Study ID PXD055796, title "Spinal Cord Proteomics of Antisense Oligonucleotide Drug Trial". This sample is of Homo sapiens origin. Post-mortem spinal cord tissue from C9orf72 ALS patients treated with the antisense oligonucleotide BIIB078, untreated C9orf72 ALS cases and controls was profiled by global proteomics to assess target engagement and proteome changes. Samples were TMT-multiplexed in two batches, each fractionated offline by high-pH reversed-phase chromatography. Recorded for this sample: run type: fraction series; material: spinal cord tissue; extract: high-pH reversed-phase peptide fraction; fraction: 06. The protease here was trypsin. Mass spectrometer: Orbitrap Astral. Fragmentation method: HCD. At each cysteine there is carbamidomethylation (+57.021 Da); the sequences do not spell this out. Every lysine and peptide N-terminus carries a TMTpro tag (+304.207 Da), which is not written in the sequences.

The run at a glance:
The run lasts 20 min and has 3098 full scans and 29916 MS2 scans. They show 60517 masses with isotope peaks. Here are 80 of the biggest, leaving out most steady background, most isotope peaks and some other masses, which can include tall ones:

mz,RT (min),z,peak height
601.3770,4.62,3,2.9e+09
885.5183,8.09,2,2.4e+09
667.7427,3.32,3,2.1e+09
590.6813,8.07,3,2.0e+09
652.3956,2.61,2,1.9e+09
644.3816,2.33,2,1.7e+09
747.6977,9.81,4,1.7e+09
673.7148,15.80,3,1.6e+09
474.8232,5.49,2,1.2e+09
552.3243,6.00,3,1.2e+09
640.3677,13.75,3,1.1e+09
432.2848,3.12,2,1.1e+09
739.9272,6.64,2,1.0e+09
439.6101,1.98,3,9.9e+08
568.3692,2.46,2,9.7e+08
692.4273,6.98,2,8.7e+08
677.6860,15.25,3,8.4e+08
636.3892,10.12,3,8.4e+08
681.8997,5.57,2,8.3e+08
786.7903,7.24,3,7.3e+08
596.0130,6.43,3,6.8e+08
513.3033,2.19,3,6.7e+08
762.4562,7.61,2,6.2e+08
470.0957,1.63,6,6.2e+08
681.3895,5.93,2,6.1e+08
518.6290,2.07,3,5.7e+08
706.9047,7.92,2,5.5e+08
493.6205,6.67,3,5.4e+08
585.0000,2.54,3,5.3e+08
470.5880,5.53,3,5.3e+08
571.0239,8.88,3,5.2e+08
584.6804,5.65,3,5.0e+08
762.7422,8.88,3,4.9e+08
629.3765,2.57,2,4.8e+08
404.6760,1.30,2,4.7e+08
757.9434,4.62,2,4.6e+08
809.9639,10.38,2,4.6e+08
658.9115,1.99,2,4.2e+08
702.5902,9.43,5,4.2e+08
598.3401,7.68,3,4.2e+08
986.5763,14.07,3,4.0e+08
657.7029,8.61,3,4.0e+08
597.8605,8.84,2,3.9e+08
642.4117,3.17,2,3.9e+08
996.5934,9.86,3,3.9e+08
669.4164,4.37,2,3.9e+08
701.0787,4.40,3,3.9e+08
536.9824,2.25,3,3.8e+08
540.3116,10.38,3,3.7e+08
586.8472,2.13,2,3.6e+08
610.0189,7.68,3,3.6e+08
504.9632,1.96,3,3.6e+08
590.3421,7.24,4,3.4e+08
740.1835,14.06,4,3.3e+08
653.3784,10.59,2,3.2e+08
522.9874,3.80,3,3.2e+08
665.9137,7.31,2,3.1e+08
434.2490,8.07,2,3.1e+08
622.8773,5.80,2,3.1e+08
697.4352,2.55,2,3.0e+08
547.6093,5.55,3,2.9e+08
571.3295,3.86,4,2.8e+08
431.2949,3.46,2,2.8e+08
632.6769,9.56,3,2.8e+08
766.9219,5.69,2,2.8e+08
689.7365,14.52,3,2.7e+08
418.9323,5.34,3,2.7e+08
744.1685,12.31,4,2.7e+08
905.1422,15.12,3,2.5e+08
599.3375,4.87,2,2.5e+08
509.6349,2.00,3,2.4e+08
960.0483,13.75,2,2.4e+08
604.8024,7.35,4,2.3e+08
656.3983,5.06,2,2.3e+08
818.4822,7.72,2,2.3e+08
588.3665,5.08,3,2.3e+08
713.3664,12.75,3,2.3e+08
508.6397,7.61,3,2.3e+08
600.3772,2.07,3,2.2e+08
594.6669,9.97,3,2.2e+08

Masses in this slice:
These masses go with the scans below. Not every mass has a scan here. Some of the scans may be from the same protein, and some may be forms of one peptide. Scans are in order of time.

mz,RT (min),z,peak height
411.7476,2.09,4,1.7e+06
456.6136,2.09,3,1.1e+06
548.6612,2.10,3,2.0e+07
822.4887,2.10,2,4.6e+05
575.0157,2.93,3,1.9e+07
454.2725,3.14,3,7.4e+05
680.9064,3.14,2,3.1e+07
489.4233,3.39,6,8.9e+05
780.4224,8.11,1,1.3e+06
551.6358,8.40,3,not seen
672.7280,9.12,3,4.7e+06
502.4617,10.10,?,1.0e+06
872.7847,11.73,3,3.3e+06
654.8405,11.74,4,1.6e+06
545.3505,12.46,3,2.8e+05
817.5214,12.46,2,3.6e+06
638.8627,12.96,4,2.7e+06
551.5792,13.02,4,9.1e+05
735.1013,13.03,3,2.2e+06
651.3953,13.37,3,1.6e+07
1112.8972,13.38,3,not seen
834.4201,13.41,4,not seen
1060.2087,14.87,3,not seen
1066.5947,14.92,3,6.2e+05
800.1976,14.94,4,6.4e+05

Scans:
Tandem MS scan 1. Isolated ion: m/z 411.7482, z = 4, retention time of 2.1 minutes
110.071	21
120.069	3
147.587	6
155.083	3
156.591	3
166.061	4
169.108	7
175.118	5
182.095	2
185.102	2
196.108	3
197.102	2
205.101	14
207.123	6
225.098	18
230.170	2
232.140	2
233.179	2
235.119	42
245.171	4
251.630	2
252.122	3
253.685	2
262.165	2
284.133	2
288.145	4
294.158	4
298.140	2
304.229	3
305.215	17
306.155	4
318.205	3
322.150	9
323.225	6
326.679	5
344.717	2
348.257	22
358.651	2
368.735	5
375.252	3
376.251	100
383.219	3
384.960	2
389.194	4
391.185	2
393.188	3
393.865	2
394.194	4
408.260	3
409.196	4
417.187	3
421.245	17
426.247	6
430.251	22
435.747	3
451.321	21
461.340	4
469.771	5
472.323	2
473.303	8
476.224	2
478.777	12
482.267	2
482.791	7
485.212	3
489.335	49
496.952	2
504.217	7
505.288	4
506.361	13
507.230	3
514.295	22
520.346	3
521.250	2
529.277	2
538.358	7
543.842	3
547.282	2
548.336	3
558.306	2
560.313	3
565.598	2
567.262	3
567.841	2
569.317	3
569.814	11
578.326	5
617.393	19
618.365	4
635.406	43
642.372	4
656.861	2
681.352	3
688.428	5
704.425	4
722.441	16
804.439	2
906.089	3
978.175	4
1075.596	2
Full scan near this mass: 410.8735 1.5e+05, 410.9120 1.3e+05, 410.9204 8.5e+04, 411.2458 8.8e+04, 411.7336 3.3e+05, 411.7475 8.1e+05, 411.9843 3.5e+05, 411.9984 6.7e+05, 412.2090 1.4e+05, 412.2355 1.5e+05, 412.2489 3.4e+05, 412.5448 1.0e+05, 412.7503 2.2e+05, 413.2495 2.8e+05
Leading candidate: ALQAPHSPSK (confident, 99%)
Labelled peaks:
m/z 451.32: y1
m/z 635.41: y3
m/z 318.21: y3 2+
m/z 722.44: y4
m/z 430.25: y5 2+
m/z 478.78: y6 2+
m/z 514.30: y7 2+
m/z 578.33: y8 2+
m/z 376.25: b1
m/z 489.34: b2
m/z 617.39: b3
m/z 688.43: b4
m/z 505.29: b7 2+
m/z 520.35: y2-H2O
m/z 704.43: y4-H2O
m/z 421.25: y5-H2O 2+
m/z 469.77: y6-H2O 2+
m/z 569.32: y8-H2O 2+
m/z 569.81: y8-NH3 2+
m/z 348.26: a1
m/z 461.34: a2
m/z 197.10: HS-CO internal
m/z 207.12: PH-CO internal
m/z 225.10: HS internal
m/z 235.12: PH internal
m/z 306.16: APH internal
m/z 322.15: PHS internal
m/z 393.19: APHS internal
m/z 110.07: immonium H
m/z 305.22: cleaved tag

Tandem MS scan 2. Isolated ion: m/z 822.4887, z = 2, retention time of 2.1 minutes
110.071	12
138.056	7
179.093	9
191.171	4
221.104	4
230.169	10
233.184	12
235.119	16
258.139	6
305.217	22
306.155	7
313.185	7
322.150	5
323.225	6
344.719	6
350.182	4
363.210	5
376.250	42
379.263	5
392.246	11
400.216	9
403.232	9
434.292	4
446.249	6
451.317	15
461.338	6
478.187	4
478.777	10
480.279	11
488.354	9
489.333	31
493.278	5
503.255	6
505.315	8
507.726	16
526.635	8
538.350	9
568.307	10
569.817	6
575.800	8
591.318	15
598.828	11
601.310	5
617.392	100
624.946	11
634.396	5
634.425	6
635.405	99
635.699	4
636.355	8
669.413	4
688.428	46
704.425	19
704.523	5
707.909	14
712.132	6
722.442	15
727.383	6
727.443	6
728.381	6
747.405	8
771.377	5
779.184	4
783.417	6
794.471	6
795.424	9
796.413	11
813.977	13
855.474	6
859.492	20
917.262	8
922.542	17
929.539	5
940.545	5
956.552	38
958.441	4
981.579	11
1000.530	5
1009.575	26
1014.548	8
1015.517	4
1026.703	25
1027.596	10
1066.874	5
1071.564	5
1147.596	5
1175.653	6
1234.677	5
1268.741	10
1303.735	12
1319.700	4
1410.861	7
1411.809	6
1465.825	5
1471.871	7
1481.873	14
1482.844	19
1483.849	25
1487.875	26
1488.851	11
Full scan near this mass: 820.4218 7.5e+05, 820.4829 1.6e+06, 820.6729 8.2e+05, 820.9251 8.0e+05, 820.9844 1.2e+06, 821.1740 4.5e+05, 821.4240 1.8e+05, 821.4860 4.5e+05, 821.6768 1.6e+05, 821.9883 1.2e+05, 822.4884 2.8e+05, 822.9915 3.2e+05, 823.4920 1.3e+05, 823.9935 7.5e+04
Same neutral mass as scan 1, at another charge and at about the same time. The peaks in common include that scan's b1, b2, b3, b4, y1, y3, y4 and y6 2+.
Leading candidate: ALQAPHSPSK (confident, 99%)
Labelled peaks:
m/z 451.32: y1
m/z 538.35: y2
m/z 635.41: y3
m/z 722.44: y4
m/z 859.49: y5
m/z 956.55: y6
m/z 478.78: y6 2+
m/z 1027.60: y7
m/z 1268.74: y9
m/z 376.25: b1
m/z 489.33: b2
m/z 617.39: b3
m/z 688.43: b4
m/z 922.54: b6
m/z 1009.58: b7
m/z 434.29: y1-NH3
m/z 704.43: y4-H2O
m/z 569.82: y8-NH3 2+
m/z 1175.65: b9-H2O
m/z 461.34: a2
m/z 981.58: a7
m/z 813.98: parent-NH3 2+
m/z 235.12: PH internal
m/z 306.16: APH internal
m/z 313.19: LQA internal
m/z 322.15: PHS internal
m/z 110.07: immonium H

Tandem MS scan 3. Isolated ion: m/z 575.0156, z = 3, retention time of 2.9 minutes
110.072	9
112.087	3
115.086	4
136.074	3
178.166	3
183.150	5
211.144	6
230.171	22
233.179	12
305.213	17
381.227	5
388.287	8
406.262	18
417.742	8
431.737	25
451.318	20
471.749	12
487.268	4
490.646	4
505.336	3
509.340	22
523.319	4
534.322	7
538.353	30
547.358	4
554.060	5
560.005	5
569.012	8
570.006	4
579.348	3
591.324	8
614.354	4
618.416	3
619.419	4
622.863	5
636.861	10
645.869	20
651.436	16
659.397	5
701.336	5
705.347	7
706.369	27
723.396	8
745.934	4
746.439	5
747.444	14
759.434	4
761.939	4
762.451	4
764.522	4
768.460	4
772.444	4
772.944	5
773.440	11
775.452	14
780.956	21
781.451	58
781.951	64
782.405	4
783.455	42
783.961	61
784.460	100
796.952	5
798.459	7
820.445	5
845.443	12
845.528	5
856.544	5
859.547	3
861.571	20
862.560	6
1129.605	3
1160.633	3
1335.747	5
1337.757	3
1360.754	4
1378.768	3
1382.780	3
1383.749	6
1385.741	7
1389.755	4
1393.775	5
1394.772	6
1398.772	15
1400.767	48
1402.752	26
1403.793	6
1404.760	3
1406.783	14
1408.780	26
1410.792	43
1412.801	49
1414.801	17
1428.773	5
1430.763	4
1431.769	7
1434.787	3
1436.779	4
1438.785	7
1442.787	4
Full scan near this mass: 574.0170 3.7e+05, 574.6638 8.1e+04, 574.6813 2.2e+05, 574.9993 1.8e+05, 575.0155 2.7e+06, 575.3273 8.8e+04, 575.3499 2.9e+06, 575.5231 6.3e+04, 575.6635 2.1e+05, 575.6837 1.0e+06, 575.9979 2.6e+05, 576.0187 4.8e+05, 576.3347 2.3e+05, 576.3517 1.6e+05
Leading candidate: TQGDRPLLSK (confident, 99%)
Labelled peaks:
m/z 451.32: y1
m/z 538.35: y2
m/z 651.44: y3
m/z 764.52: y4
m/z 861.57: y5
m/z 509.34: y6 2+
m/z 659.40: y9 2+
m/z 406.26: b1
m/z 534.32: b2
m/z 706.37: b4
m/z 431.74: b5 2+
m/z 636.86: b9 2+
m/z 845.44: b5-NH3
m/z 471.75: b6-NH3 2+
m/z 569.01: parent-H2O 3+
m/z 112.09: immonium R-NH3
m/z 305.21: cleaved tag

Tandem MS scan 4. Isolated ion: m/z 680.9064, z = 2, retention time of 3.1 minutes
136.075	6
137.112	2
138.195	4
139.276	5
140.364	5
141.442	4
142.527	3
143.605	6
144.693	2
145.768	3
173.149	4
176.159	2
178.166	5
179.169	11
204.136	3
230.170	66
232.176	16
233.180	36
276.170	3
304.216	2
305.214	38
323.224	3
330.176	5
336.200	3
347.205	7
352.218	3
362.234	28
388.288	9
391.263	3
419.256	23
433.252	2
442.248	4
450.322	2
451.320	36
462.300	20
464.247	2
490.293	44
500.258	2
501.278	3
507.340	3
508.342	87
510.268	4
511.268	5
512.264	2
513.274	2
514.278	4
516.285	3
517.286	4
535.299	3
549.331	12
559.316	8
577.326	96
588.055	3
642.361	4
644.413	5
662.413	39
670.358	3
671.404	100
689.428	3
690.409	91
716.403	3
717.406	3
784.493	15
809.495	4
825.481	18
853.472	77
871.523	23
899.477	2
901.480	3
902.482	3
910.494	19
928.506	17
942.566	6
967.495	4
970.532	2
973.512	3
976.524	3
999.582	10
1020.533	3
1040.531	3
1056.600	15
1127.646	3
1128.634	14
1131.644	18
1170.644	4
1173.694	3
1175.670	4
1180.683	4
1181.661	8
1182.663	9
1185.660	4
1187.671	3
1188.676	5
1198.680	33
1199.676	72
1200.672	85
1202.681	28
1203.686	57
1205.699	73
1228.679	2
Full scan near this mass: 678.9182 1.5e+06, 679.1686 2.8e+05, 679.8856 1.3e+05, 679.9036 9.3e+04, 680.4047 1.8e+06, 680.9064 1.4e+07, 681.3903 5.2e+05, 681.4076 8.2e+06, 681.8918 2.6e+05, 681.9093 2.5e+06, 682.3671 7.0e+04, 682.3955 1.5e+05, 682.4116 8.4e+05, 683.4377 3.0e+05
Leading candidate: GGASIYGK (confident, 99%)
Labelled peaks:
m/z 451.32: y1
m/z 508.34: y2
m/z 671.40: y3
m/z 784.49: y4
m/z 871.52: y5
m/z 942.57: y6
m/z 999.58: y7
m/z 362.23: b1
m/z 419.26: b2
m/z 490.29: b3
m/z 577.33: b4
m/z 690.41: b5
m/z 853.47: b6
m/z 910.49: b7
m/z 559.32: b4-H2O
m/z 391.26: a2
m/z 462.30: a3
m/z 549.33: a4
m/z 662.41: a5
m/z 825.48: a6
m/z 136.08: immonium Y
m/z 305.21: cleaved tag

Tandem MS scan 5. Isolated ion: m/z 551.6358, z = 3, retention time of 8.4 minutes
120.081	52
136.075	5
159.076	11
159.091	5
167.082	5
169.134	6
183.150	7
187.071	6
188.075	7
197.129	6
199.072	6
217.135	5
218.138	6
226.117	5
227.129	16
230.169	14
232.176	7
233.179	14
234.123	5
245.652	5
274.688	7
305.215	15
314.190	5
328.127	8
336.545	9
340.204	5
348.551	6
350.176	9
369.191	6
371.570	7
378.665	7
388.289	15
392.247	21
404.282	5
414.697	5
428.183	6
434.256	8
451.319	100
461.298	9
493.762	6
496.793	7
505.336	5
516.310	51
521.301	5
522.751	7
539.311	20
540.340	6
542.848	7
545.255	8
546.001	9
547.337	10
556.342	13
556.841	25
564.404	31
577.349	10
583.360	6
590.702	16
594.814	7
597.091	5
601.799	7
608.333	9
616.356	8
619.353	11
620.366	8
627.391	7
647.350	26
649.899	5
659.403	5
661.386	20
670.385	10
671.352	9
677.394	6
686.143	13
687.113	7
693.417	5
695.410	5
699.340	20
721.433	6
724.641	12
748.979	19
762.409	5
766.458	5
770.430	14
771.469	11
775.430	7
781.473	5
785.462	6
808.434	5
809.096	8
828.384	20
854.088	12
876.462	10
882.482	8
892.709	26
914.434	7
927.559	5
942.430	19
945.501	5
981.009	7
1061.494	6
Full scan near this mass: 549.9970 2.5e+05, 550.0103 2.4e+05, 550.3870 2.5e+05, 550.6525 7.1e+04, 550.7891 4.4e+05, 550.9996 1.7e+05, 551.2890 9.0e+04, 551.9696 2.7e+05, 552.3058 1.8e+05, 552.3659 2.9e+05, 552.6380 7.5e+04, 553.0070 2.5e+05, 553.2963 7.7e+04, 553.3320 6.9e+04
Leading candidate: SFCENFLK (confident, 99%)
Labelled peaks:
m/z 451.32: y1
m/z 564.40: y2
m/z 392.25: b1
m/z 539.31: b2
m/z 699.34: b3
m/z 828.38: b4
m/z 942.43: b5
m/z 521.30: b2-H2O
m/z 671.35: a3
m/z 914.43: a5
m/z 120.08: immonium F
m/z 305.22: cleaved tag

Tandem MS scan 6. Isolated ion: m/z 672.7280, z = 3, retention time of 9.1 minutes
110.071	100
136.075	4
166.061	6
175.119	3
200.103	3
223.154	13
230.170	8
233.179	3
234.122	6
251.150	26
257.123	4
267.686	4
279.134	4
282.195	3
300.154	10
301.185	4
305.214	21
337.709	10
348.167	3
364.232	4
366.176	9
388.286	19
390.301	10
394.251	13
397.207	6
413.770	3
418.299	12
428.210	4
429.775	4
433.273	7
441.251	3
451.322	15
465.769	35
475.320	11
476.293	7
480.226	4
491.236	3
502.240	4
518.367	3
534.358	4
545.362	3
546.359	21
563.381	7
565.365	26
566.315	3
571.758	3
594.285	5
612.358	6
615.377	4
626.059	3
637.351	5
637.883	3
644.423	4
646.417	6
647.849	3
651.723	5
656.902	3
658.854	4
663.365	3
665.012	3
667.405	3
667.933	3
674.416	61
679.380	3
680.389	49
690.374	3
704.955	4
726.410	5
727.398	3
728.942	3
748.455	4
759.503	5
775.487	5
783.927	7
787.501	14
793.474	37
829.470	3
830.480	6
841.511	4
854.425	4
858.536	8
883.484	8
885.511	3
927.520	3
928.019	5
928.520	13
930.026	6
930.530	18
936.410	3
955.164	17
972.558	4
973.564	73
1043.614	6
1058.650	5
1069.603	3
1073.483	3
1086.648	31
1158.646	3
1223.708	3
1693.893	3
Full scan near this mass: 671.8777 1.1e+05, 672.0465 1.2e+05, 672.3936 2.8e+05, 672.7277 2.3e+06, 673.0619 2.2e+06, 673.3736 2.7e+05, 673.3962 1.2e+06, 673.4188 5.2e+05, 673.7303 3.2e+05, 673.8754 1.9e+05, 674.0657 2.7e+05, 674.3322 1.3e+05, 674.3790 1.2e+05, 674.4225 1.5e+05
Leading candidate: LGAQLADLHLDNK (confident, 99%)
Labelled peaks:
m/z 451.32: y1
m/z 565.37: y2
m/z 680.39: y3
m/z 793.47: y4
m/z 930.53: y5
m/z 465.77: y5 2+
m/z 1043.61: y6
m/z 1158.65: y7
m/z 418.30: b1
m/z 475.32: b2
m/z 546.36: b3
m/z 674.42: b4
m/z 787.50: b5
m/z 858.54: b6
m/z 973.56: b7
m/z 1086.65: b8
m/z 1223.71: b9
m/z 612.36: b9 2+
m/z 726.41: b11 2+
m/z 663.37: y3-NH3
m/z 727.40: y10-NH3 2+
m/z 841.51: b6-NH3
m/z 390.30: a1
m/z 518.37: a3
m/z 646.42: a4
m/z 759.50: a5
m/z 1058.65: a8
m/z 200.10: AQ internal
m/z 223.15: LH-CO internal
m/z 251.15: LH internal
m/z 257.12: GAQ internal
m/z 300.15: LAD internal
m/z 364.23: LHL internal
m/z 366.18: DLH internal
m/z 110.07: immonium H
m/z 305.21: cleaved tag

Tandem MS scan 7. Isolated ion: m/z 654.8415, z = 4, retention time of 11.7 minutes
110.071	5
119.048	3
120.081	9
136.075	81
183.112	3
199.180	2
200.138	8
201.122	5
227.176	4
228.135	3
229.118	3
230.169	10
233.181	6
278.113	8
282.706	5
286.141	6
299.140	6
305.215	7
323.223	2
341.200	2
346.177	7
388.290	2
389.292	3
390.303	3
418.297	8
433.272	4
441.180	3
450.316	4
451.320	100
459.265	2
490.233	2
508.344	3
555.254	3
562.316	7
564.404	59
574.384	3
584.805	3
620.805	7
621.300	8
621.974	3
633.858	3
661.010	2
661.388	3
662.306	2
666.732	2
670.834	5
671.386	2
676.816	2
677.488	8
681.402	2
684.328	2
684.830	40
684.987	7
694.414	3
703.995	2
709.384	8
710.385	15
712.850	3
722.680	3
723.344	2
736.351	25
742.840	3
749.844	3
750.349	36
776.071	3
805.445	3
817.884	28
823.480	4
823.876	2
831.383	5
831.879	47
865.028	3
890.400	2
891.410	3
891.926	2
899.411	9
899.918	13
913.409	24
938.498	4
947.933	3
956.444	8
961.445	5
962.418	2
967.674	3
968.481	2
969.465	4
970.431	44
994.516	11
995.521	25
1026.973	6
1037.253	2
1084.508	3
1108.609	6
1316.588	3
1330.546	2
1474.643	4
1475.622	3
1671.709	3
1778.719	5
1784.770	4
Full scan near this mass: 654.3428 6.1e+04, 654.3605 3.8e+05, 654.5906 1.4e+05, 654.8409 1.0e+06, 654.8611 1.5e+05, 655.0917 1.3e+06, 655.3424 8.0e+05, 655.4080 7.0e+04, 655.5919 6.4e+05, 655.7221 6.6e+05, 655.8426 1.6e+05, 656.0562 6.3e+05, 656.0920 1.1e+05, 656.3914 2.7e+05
Leading candidate: LFECDRDQMYYNLLK (confident, 99%)
Labelled peaks:
m/z 451.32: y1
m/z 564.40: y2
m/z 282.71: y2 2+
m/z 677.49: y3
m/z 418.30: b1
m/z 694.41: b3
m/z 969.47: b5
m/z 620.81: b7 2+
m/z 684.83: b8 2+
m/z 750.35: b9 2+
m/z 831.88: b10 2+
m/z 913.41: b11 2+
m/z 970.43: b12 2+
m/z 1026.97: b13 2+
m/z 390.30: a1
m/z 199.18: LL-CO internal
m/z 200.14: NL-CO internal
m/z 227.18: LL internal
m/z 228.14: NL internal
m/z 278.11: YN internal
m/z 120.08: immonium F
m/z 136.08: immonium Y
m/z 305.22: cleaved tag

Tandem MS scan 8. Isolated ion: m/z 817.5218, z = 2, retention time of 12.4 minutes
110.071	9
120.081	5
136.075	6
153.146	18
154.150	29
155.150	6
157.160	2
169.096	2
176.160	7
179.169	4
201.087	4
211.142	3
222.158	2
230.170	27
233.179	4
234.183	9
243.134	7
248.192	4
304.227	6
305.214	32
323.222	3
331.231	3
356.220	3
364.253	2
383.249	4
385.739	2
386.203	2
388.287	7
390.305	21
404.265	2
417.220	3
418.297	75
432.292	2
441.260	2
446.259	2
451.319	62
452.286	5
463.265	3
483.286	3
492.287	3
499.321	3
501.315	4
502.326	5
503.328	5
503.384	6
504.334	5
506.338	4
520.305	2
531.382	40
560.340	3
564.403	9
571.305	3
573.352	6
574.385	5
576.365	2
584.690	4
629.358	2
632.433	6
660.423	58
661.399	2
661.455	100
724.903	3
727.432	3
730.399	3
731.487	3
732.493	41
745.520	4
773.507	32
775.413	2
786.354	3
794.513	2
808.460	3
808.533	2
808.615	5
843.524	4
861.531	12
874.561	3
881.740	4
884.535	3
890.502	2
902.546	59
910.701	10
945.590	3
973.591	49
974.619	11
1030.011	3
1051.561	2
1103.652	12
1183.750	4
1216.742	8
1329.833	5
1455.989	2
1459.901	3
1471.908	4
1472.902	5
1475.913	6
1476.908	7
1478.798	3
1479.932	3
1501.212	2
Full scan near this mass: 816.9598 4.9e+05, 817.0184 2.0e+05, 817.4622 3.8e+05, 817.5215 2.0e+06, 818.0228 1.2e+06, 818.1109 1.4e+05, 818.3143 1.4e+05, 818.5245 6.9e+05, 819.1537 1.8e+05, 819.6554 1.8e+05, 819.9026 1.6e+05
Leading candidate: LLELEAPLK (confident, 99%)
Labelled peaks:
m/z 451.32: y1
m/z 564.40: y2
m/z 661.46: y3
m/z 732.49: y4
m/z 861.53: y5
m/z 974.62: y6
m/z 1103.65: y7
m/z 1216.74: y8
m/z 418.30: b1
m/z 531.38: b2
m/z 660.42: b3
m/z 773.51: b4
m/z 902.55: b5
m/z 973.59: b6
m/z 843.52: y5-H2O
m/z 884.54: b5-H2O
m/z 390.31: a1
m/z 503.38: a2
m/z 632.43: a3
m/z 874.56: a5
m/z 945.59: a6
m/z 169.10: AP internal
m/z 201.09: EA internal
m/z 211.14: PL internal
m/z 243.13: LE internal
m/z 356.22: LEL internal
m/z 305.21: cleaved tag

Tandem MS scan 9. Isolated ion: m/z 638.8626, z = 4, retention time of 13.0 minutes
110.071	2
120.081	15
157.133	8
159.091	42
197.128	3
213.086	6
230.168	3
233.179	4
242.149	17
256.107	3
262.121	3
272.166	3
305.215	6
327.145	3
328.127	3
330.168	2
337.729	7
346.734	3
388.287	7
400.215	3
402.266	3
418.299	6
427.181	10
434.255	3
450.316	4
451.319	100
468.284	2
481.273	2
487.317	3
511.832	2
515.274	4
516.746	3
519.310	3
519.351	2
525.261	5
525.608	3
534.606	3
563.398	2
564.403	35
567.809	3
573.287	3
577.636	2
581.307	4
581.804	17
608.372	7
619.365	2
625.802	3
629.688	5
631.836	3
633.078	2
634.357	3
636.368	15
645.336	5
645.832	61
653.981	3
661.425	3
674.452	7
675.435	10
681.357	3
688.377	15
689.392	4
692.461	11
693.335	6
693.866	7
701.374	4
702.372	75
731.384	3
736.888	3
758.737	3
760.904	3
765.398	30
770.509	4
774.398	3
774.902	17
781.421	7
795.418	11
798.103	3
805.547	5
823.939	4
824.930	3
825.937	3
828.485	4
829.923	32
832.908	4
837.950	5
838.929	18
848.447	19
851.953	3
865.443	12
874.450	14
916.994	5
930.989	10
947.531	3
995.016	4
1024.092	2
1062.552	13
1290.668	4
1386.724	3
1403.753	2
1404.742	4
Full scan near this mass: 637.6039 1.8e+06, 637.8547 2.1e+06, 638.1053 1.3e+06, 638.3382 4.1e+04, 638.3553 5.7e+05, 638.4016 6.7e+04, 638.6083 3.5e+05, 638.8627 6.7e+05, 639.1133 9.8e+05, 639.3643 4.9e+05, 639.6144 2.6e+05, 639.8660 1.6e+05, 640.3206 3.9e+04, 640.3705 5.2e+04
Leading candidate: ESGDREALQLWSALQLK (confident, 99%)
Labelled peaks:
m/z 451.32: y1
m/z 564.40: y2
m/z 692.46: y3
m/z 346.73: y3 2+
m/z 805.55: y4
m/z 434.26: b1
m/z 693.34: b4
m/z 525.26: b7 2+
m/z 581.80: b8 2+
m/z 1290.67: b9
m/z 645.83: b9 2+
m/z 1403.75: b10
m/z 702.37: b10 2+
m/z 795.42: b11 2+
m/z 838.93: b12 2+
m/z 874.45: b13 2+
m/z 930.99: b14 2+
m/z 995.02: b15 2+
m/z 674.45: y3-H2O
m/z 675.44: y3-NH3
m/z 516.75: b7-NH3 2+
m/z 573.29: b8-NH3 2+
m/z 1386.72: b10-NH3
m/z 693.87: b10-NH3 2+
m/z 829.92: b12-H2O 2+
m/z 865.44: b13-H2O 2+
m/z 634.36: parent-H2O 4+
m/z 242.15: LQ internal
m/z 159.09: immonium W
m/z 305.22: cleaved tag

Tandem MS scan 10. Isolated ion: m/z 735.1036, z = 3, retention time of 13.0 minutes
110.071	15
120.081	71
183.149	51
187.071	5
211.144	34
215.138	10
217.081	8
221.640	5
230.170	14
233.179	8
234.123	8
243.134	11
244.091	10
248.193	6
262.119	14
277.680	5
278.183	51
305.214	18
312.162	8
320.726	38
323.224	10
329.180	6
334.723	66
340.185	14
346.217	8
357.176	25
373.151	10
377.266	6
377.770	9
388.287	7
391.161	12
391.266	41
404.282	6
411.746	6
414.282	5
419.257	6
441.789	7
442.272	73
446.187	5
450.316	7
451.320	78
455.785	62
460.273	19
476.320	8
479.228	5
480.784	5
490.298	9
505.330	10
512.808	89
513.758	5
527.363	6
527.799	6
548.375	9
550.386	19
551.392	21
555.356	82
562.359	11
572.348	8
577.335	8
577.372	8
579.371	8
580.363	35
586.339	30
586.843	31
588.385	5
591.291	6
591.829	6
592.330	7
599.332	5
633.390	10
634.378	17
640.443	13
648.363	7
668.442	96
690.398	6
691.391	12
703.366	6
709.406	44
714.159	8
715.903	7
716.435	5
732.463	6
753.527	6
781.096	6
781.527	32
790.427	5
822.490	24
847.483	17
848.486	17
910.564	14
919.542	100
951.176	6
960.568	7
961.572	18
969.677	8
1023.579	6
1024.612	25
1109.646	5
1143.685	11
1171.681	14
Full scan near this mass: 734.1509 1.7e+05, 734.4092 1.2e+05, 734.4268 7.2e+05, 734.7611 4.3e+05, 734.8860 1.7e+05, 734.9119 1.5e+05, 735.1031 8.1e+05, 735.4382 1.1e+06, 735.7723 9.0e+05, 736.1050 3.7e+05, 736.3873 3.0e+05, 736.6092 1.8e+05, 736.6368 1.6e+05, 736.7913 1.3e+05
Leading candidate: HLIIENFIPLEEK (confident, 99%)
Labelled peaks:
m/z 451.32: y1
m/z 580.36: y2
m/z 709.41: y3
m/z 822.49: y4
m/z 411.75: y4 2+
m/z 919.54: y5
m/z 460.27: y5 2+
m/z 442.27: b1
m/z 221.64: b1 2+
m/z 555.36: b2
m/z 278.18: b2 2+
m/z 668.44: b3
m/z 334.72: b3 2+
m/z 781.53: b4
m/z 391.27: b4 2+
m/z 910.56: b5
m/z 455.79: b5 2+
m/z 1024.61: b6
m/z 512.81: b6 2+
m/z 1171.68: b7
m/z 586.34: b7 2+
m/z 691.39: y3-H2O
m/z 577.34: b7-H2O 2+
m/z 634.38: b8-NH3 2+
m/z 414.28: a1
m/z 527.36: a2
m/z 640.44: a3
m/z 753.53: a4
m/z 1143.69: a7
m/z 183.15: IP-CO internal
m/z 211.14: IP internal
m/z 215.14: IE-CO internal
m/z 234.12: NF-CO internal
m/z 243.13: IE internal
m/z 244.09: EN internal
m/z 262.12: NF internal
m/z 340.19: PLE internal
m/z 357.18: IEN internal
m/z 373.15: ENF-H2O internal
m/z 391.16: ENF internal
m/z 110.07: immonium H
m/z 120.08: immonium F
m/z 305.21: cleaved tag
m/z 586.84: b7 2+ isotope

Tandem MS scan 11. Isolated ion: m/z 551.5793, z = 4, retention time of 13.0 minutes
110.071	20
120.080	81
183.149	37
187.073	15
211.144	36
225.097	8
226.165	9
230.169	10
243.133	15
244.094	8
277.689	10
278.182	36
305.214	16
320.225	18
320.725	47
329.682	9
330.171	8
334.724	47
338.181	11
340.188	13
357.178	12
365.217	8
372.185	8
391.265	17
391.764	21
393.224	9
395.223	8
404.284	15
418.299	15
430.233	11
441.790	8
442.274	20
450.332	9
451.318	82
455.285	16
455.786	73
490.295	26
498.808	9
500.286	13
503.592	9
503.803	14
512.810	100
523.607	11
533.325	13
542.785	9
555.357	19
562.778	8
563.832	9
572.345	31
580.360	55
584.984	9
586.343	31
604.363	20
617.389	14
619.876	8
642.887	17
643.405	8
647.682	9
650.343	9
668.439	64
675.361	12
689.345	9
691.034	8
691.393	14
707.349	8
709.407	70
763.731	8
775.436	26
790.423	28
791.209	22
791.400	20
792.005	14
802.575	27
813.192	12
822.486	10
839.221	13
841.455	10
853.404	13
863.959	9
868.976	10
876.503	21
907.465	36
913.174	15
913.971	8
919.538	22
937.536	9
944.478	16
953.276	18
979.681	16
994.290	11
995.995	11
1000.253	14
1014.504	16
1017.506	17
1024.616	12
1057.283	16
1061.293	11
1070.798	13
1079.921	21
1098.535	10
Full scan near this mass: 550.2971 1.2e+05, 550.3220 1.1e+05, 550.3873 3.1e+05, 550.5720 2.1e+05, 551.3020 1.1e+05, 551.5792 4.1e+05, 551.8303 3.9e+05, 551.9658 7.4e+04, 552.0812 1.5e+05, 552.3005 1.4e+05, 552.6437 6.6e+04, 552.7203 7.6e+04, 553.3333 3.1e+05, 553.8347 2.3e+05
The same neutral mass as scan 10, in a different charge state and at about the same time. Shared peaks include that scan's b6, b6 2+, b7 2+, y1, y2, y3, y4 and y5.
Leading candidate: HLIIENFIPLEEK (confident, 99%)
Labelled peaks:
m/z 451.32: y1
m/z 226.17: y1 2+
m/z 580.36: y2
m/z 709.41: y3
m/z 822.49: y4
m/z 919.54: y5
m/z 442.27: b1
m/z 555.36: b2
m/z 278.18: b2 2+
m/z 668.44: b3
m/z 334.72: b3 2+
m/z 391.27: b4 2+
m/z 455.79: b5 2+
m/z 1024.62: b6
m/z 512.81: b6 2+
m/z 586.34: b7 2+
m/z 642.89: b8 2+
m/z 691.39: y3-H2O
m/z 503.80: b6-H2O 2+
m/z 183.15: IP-CO internal
m/z 211.14: IP internal
m/z 243.13: IE internal
m/z 244.09: EN internal
m/z 340.19: PLE internal
m/z 357.18: IEN internal
m/z 110.07: immonium H
m/z 120.08: immonium F
m/z 305.21: cleaved tag

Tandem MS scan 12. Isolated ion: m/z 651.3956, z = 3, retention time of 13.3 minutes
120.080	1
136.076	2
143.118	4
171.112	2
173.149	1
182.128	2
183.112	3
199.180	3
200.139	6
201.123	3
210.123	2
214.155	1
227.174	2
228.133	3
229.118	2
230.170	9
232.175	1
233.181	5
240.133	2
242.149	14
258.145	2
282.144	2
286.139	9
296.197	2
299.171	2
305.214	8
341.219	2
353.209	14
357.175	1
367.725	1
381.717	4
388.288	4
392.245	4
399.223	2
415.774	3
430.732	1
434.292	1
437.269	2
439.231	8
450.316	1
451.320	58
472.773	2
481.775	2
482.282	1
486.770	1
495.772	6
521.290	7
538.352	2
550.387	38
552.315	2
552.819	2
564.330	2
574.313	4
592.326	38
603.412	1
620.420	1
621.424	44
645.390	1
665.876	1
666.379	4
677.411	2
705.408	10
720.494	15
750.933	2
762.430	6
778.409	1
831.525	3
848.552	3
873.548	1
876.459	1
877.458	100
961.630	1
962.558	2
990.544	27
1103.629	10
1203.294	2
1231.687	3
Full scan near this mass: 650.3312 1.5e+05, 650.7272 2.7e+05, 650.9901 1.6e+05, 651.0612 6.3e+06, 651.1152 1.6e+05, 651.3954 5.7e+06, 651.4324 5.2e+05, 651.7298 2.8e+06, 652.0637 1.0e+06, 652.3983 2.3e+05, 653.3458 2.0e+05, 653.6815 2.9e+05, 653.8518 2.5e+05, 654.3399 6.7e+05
Leading candidate: SEALGDILQVAVK at M+1 (confident, 99%)
Labelled peaks:
m/z 451.32: y1
m/z 550.39: y2
m/z 621.42: y3
m/z 720.49: y4
m/z 848.55: y5
m/z 961.63: y6
m/z 392.25: b1
m/z 521.29: b2
m/z 592.33: b3
m/z 705.41: b4
m/z 762.43: b5
m/z 877.46: b6
m/z 990.54: b7
m/z 1103.63: b8
m/z 1231.69: b9
m/z 434.29: y1-NH3
m/z 603.41: y3-H2O
m/z 831.53: y5-NH3
m/z 574.31: b3-H2O
m/z 564.33: a3
m/z 677.41: a4
m/z 645.39: parent-NH3 3+
m/z 143.12: LG-CO internal
m/z 171.11: LG internal
m/z 199.18: IL-CO internal
m/z 200.14: QV-CO internal
m/z 201.12: DI-CO internal
m/z 214.16: LQ-CO internal
m/z 227.17: IL internal
m/z 228.13: QV internal
m/z 229.12: DI internal
m/z 242.15: LQ internal
m/z 286.14: LGD internal
m/z 299.17: QVA internal
m/z 341.22: LQV internal
m/z 357.18: ALGD internal
m/z 399.22: LGDI internal
m/z 305.21: cleaved tag

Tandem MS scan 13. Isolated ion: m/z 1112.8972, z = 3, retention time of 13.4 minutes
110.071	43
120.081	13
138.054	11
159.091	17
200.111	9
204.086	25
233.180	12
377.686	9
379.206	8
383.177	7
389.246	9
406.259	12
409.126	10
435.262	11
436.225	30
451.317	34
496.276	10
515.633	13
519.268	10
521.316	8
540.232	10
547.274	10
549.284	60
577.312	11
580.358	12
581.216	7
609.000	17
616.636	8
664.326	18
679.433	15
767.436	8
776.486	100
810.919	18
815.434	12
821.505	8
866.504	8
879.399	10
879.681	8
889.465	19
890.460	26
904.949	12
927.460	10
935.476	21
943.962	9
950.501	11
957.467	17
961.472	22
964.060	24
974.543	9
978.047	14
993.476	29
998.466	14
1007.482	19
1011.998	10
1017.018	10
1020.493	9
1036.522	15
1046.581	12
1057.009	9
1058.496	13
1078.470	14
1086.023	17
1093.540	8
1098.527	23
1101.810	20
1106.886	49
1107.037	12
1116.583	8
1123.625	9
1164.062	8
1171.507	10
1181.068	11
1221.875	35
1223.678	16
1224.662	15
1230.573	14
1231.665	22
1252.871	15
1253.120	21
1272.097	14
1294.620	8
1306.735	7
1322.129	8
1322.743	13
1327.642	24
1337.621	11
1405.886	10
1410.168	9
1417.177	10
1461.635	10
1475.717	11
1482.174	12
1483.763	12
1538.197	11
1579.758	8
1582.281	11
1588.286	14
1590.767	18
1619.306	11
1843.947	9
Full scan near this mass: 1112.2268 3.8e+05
Leading candidate: EDGPSVFGSFFLQHCVTMNTPVEK at M+2 (confident, 98%)
Labelled peaks:
m/z 451.32: y1
m/z 580.36: y2
m/z 679.43: y3
m/z 776.49: y4
m/z 1223.68: y8
m/z 1322.74: y9
m/z 549.28: b2
m/z 889.47: b6
m/z 1036.52: b7
m/z 1093.54: b8
m/z 1327.64: b10
m/z 1107.04: b17 2+
m/z 974.54: y6-NH3
m/z 1843.95: y13-NH3
m/z 998.47: b15-NH3 2+
m/z 1098.53: b17-NH3 2+
m/z 1164.06: b18-NH3 2+
m/z 406.26: a1
m/z 379.21: LQH internal
m/z 110.07: immonium H
m/z 120.08: immonium F

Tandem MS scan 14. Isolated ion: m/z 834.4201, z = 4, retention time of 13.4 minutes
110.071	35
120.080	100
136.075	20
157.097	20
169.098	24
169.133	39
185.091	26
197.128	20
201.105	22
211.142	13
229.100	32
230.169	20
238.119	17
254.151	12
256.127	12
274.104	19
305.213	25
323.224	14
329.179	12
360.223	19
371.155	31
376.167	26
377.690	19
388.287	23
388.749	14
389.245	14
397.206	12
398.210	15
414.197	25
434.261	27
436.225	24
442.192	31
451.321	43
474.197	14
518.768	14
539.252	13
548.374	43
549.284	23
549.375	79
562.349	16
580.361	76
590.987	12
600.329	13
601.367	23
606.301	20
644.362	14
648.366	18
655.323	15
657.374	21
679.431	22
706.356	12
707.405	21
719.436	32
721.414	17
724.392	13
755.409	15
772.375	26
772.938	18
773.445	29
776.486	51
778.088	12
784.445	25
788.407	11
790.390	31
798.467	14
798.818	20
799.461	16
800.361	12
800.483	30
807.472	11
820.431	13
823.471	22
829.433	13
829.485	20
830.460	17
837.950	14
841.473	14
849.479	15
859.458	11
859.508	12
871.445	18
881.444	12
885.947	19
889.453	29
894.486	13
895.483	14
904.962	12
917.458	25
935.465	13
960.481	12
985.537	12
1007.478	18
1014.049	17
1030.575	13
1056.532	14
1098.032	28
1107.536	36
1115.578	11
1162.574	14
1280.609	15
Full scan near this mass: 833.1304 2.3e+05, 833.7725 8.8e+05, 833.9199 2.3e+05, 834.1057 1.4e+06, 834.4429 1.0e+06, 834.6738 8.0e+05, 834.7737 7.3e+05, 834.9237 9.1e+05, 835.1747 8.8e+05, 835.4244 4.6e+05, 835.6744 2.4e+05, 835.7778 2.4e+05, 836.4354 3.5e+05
Leading candidate: EDGPSVFGSFFLQHCVTMNTPVEK (probable, 90%)
Labelled peaks:
m/z 451.32: y1
m/z 580.36: y2
m/z 679.43: y3
m/z 776.49: y4
m/z 388.75: y4 2+
m/z 434.26: b1
m/z 549.28: b2
m/z 606.30: b3
m/z 790.39: b5
m/z 889.45: b6
m/z 1056.53: b16 2+
m/z 562.35: y2-H2O
m/z 859.51: y5-H2O
m/z 772.38: b5-H2O
m/z 871.45: b6-H2O
m/z 1162.57: b9-H2O
m/z 1098.03: b17-H2O 2+
m/z 110.07: immonium H
m/z 120.08: immonium F
m/z 305.21: cleaved tag

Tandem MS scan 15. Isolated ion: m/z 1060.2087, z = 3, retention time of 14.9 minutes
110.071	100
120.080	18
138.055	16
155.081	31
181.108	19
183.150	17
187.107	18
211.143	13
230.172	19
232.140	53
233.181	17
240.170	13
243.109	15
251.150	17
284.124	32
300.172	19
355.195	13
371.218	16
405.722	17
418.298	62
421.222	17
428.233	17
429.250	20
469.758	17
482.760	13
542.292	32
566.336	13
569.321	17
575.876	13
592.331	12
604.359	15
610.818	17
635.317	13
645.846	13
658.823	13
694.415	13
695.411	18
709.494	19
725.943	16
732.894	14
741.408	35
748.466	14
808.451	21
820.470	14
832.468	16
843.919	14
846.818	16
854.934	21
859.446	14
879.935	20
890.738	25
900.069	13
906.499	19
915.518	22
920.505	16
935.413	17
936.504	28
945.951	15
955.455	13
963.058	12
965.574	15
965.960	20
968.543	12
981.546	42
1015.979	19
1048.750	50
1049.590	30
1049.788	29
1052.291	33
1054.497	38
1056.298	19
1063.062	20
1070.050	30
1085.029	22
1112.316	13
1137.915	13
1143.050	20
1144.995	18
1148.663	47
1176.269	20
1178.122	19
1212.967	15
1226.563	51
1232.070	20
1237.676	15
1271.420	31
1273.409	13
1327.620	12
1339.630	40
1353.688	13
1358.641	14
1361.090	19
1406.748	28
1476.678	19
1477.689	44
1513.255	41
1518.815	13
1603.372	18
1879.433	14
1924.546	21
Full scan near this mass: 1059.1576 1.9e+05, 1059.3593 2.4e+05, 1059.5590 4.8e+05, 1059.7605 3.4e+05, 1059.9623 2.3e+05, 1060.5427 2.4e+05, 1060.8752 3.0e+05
Leading candidate: LFENQLVGPESIAHIGDVMFTGTADGR (confident, 99%)
Labelled peaks:
m/z 232.14: y2
m/z 1054.50: y10
m/z 1226.56: y12
m/z 1339.63: y13
m/z 1476.68: y14
m/z 1015.98: y20 2+
m/z 418.30: b1
m/z 694.42: b3
m/z 808.45: b4
m/z 936.50: b5
m/z 1049.59: b6
m/z 1148.66: b7
m/z 1518.82: b11
m/z 920.51: b14 2+
m/z 1063.06: b17 2+
m/z 1178.12: b19 2+
m/z 968.54: b15-NH3 2+
m/z 284.12: GPE internal
m/z 635.32: PESIAH internal
m/z 110.07: immonium H
m/z 120.08: immonium F

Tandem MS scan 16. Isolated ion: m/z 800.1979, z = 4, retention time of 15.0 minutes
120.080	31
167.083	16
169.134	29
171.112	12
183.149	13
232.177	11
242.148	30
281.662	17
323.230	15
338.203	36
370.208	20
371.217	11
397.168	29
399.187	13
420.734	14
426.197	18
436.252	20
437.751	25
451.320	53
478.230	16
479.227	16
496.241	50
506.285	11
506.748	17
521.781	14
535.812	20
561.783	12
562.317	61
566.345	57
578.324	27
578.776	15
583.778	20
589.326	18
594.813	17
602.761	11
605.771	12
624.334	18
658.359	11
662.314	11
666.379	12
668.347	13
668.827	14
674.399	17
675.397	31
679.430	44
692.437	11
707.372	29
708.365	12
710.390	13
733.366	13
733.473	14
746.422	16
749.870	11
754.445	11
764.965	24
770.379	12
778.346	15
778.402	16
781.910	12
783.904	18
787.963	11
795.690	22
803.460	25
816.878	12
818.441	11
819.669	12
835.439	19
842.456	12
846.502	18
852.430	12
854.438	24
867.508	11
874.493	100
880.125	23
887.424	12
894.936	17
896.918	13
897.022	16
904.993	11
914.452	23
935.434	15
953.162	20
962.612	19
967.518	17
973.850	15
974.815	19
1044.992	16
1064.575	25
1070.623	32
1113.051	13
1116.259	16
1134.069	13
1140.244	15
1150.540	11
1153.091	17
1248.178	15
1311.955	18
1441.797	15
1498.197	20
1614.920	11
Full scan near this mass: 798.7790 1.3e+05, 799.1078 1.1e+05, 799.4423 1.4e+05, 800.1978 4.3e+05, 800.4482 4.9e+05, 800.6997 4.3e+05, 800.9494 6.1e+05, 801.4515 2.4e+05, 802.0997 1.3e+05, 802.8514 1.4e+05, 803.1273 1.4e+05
Leading candidate: EQLQAPVPPDSVPSLQNMGLLLDK (probable, 90%)
Labelled peaks:
m/z 451.32: y1
m/z 566.35: y2
m/z 679.43: y3
m/z 962.61: y6
m/z 967.52: y15 2+
m/z 1064.58: y17 2+
m/z 562.32: b2
m/z 675.40: b3
m/z 803.46: b4
m/z 874.49: b5
m/z 1070.62: b7
m/z 1614.92: y12-H2O
m/z 846.50: a5
m/z 795.69: parent-H2O 4+
m/z 370.21: QLQ internal
m/z 397.17: PPDS internal
m/z 399.19: PDSV internal
m/z 496.24: PPDSV internal

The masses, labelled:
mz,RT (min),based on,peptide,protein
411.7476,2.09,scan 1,ALQAPHSPSK,PBXIP1
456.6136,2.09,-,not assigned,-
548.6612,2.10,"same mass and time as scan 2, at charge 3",ALQAPHSPSK,PBXIP1
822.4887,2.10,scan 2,ALQAPHSPSK,PBXIP1
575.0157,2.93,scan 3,TQGDRPLLSK,CARNS1
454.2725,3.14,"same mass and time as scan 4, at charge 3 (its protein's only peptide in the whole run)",GGASIYGK,PPIL1 (rests on one peptide)
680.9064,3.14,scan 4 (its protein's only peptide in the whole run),GGASIYGK,PPIL1 (rests on one peptide)
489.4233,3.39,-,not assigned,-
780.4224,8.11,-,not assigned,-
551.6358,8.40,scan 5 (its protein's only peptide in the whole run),SFCENFLK,USP24 (rests on one peptide)
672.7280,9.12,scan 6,LGAQLADLHLDNK,FN3KRP
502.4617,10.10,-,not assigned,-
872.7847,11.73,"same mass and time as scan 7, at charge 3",LFECDRDQMYYNLLK,LRPPRC
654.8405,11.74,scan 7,LFECDRDQMYYNLLK,LRPPRC
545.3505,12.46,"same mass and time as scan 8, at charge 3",LLELEAPLK,PPP1CB (or a close relative)
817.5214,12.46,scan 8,LLELEAPLK,PPP1CB (or a close relative)
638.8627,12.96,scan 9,ESGDREALQLWSALQLK,FN3KRP
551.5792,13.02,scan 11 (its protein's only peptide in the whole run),HLIIENFIPLEEK,KIF3B (rests on one peptide)
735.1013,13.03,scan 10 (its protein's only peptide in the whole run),HLIIENFIPLEEK,KIF3B (rests on one peptide)
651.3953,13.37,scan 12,SEALGDILQVAVK at M+1,CARNS1
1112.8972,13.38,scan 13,EDGPSVFGSFFLQHCVTMNTPVEK at M+2,LRPPRC
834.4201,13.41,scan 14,EDGPSVFGSFFLQHCVTMNTPVEK,LRPPRC
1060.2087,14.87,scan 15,LFENQLVGPESIAHIGDVMFTGTADGR,APMAP
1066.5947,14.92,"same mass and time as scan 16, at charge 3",EQLQAPVPPDSVPSLQNMGLLLDK,PBXIP1
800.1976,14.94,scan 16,EQLQAPVPPDSVPSLQNMGLLLDK,PBXIP1

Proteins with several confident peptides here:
- Scans 1, 2 and 16: 2 peptides of Pre-B-cell leukemia transcription factor-interacting protein 1 (PBXIP1, Q96AQ6). These scans cover residues 37-46 and 251-274 of its 731 residues.
- Scans 3 and 12: 2 peptides of Carnosine synthase 1 (CARNS1, A5YM72). These scans cover residues 153-165 and 239-248 of its 827 residues.
- Scans 6 and 9: 2 peptides of Ketosamine-3-kinase (FN3KRP, Q9HA64). These scans cover residues 103-115 and 183-199 of its 309 residues.
- Scans 7, 13 and 14: 2 peptides of Leucine-rich PPR motif-containing protein, mitochondrial (LRPPRC, P42704). These scans cover residues 366-389 and 949-963 of its 1394 residues.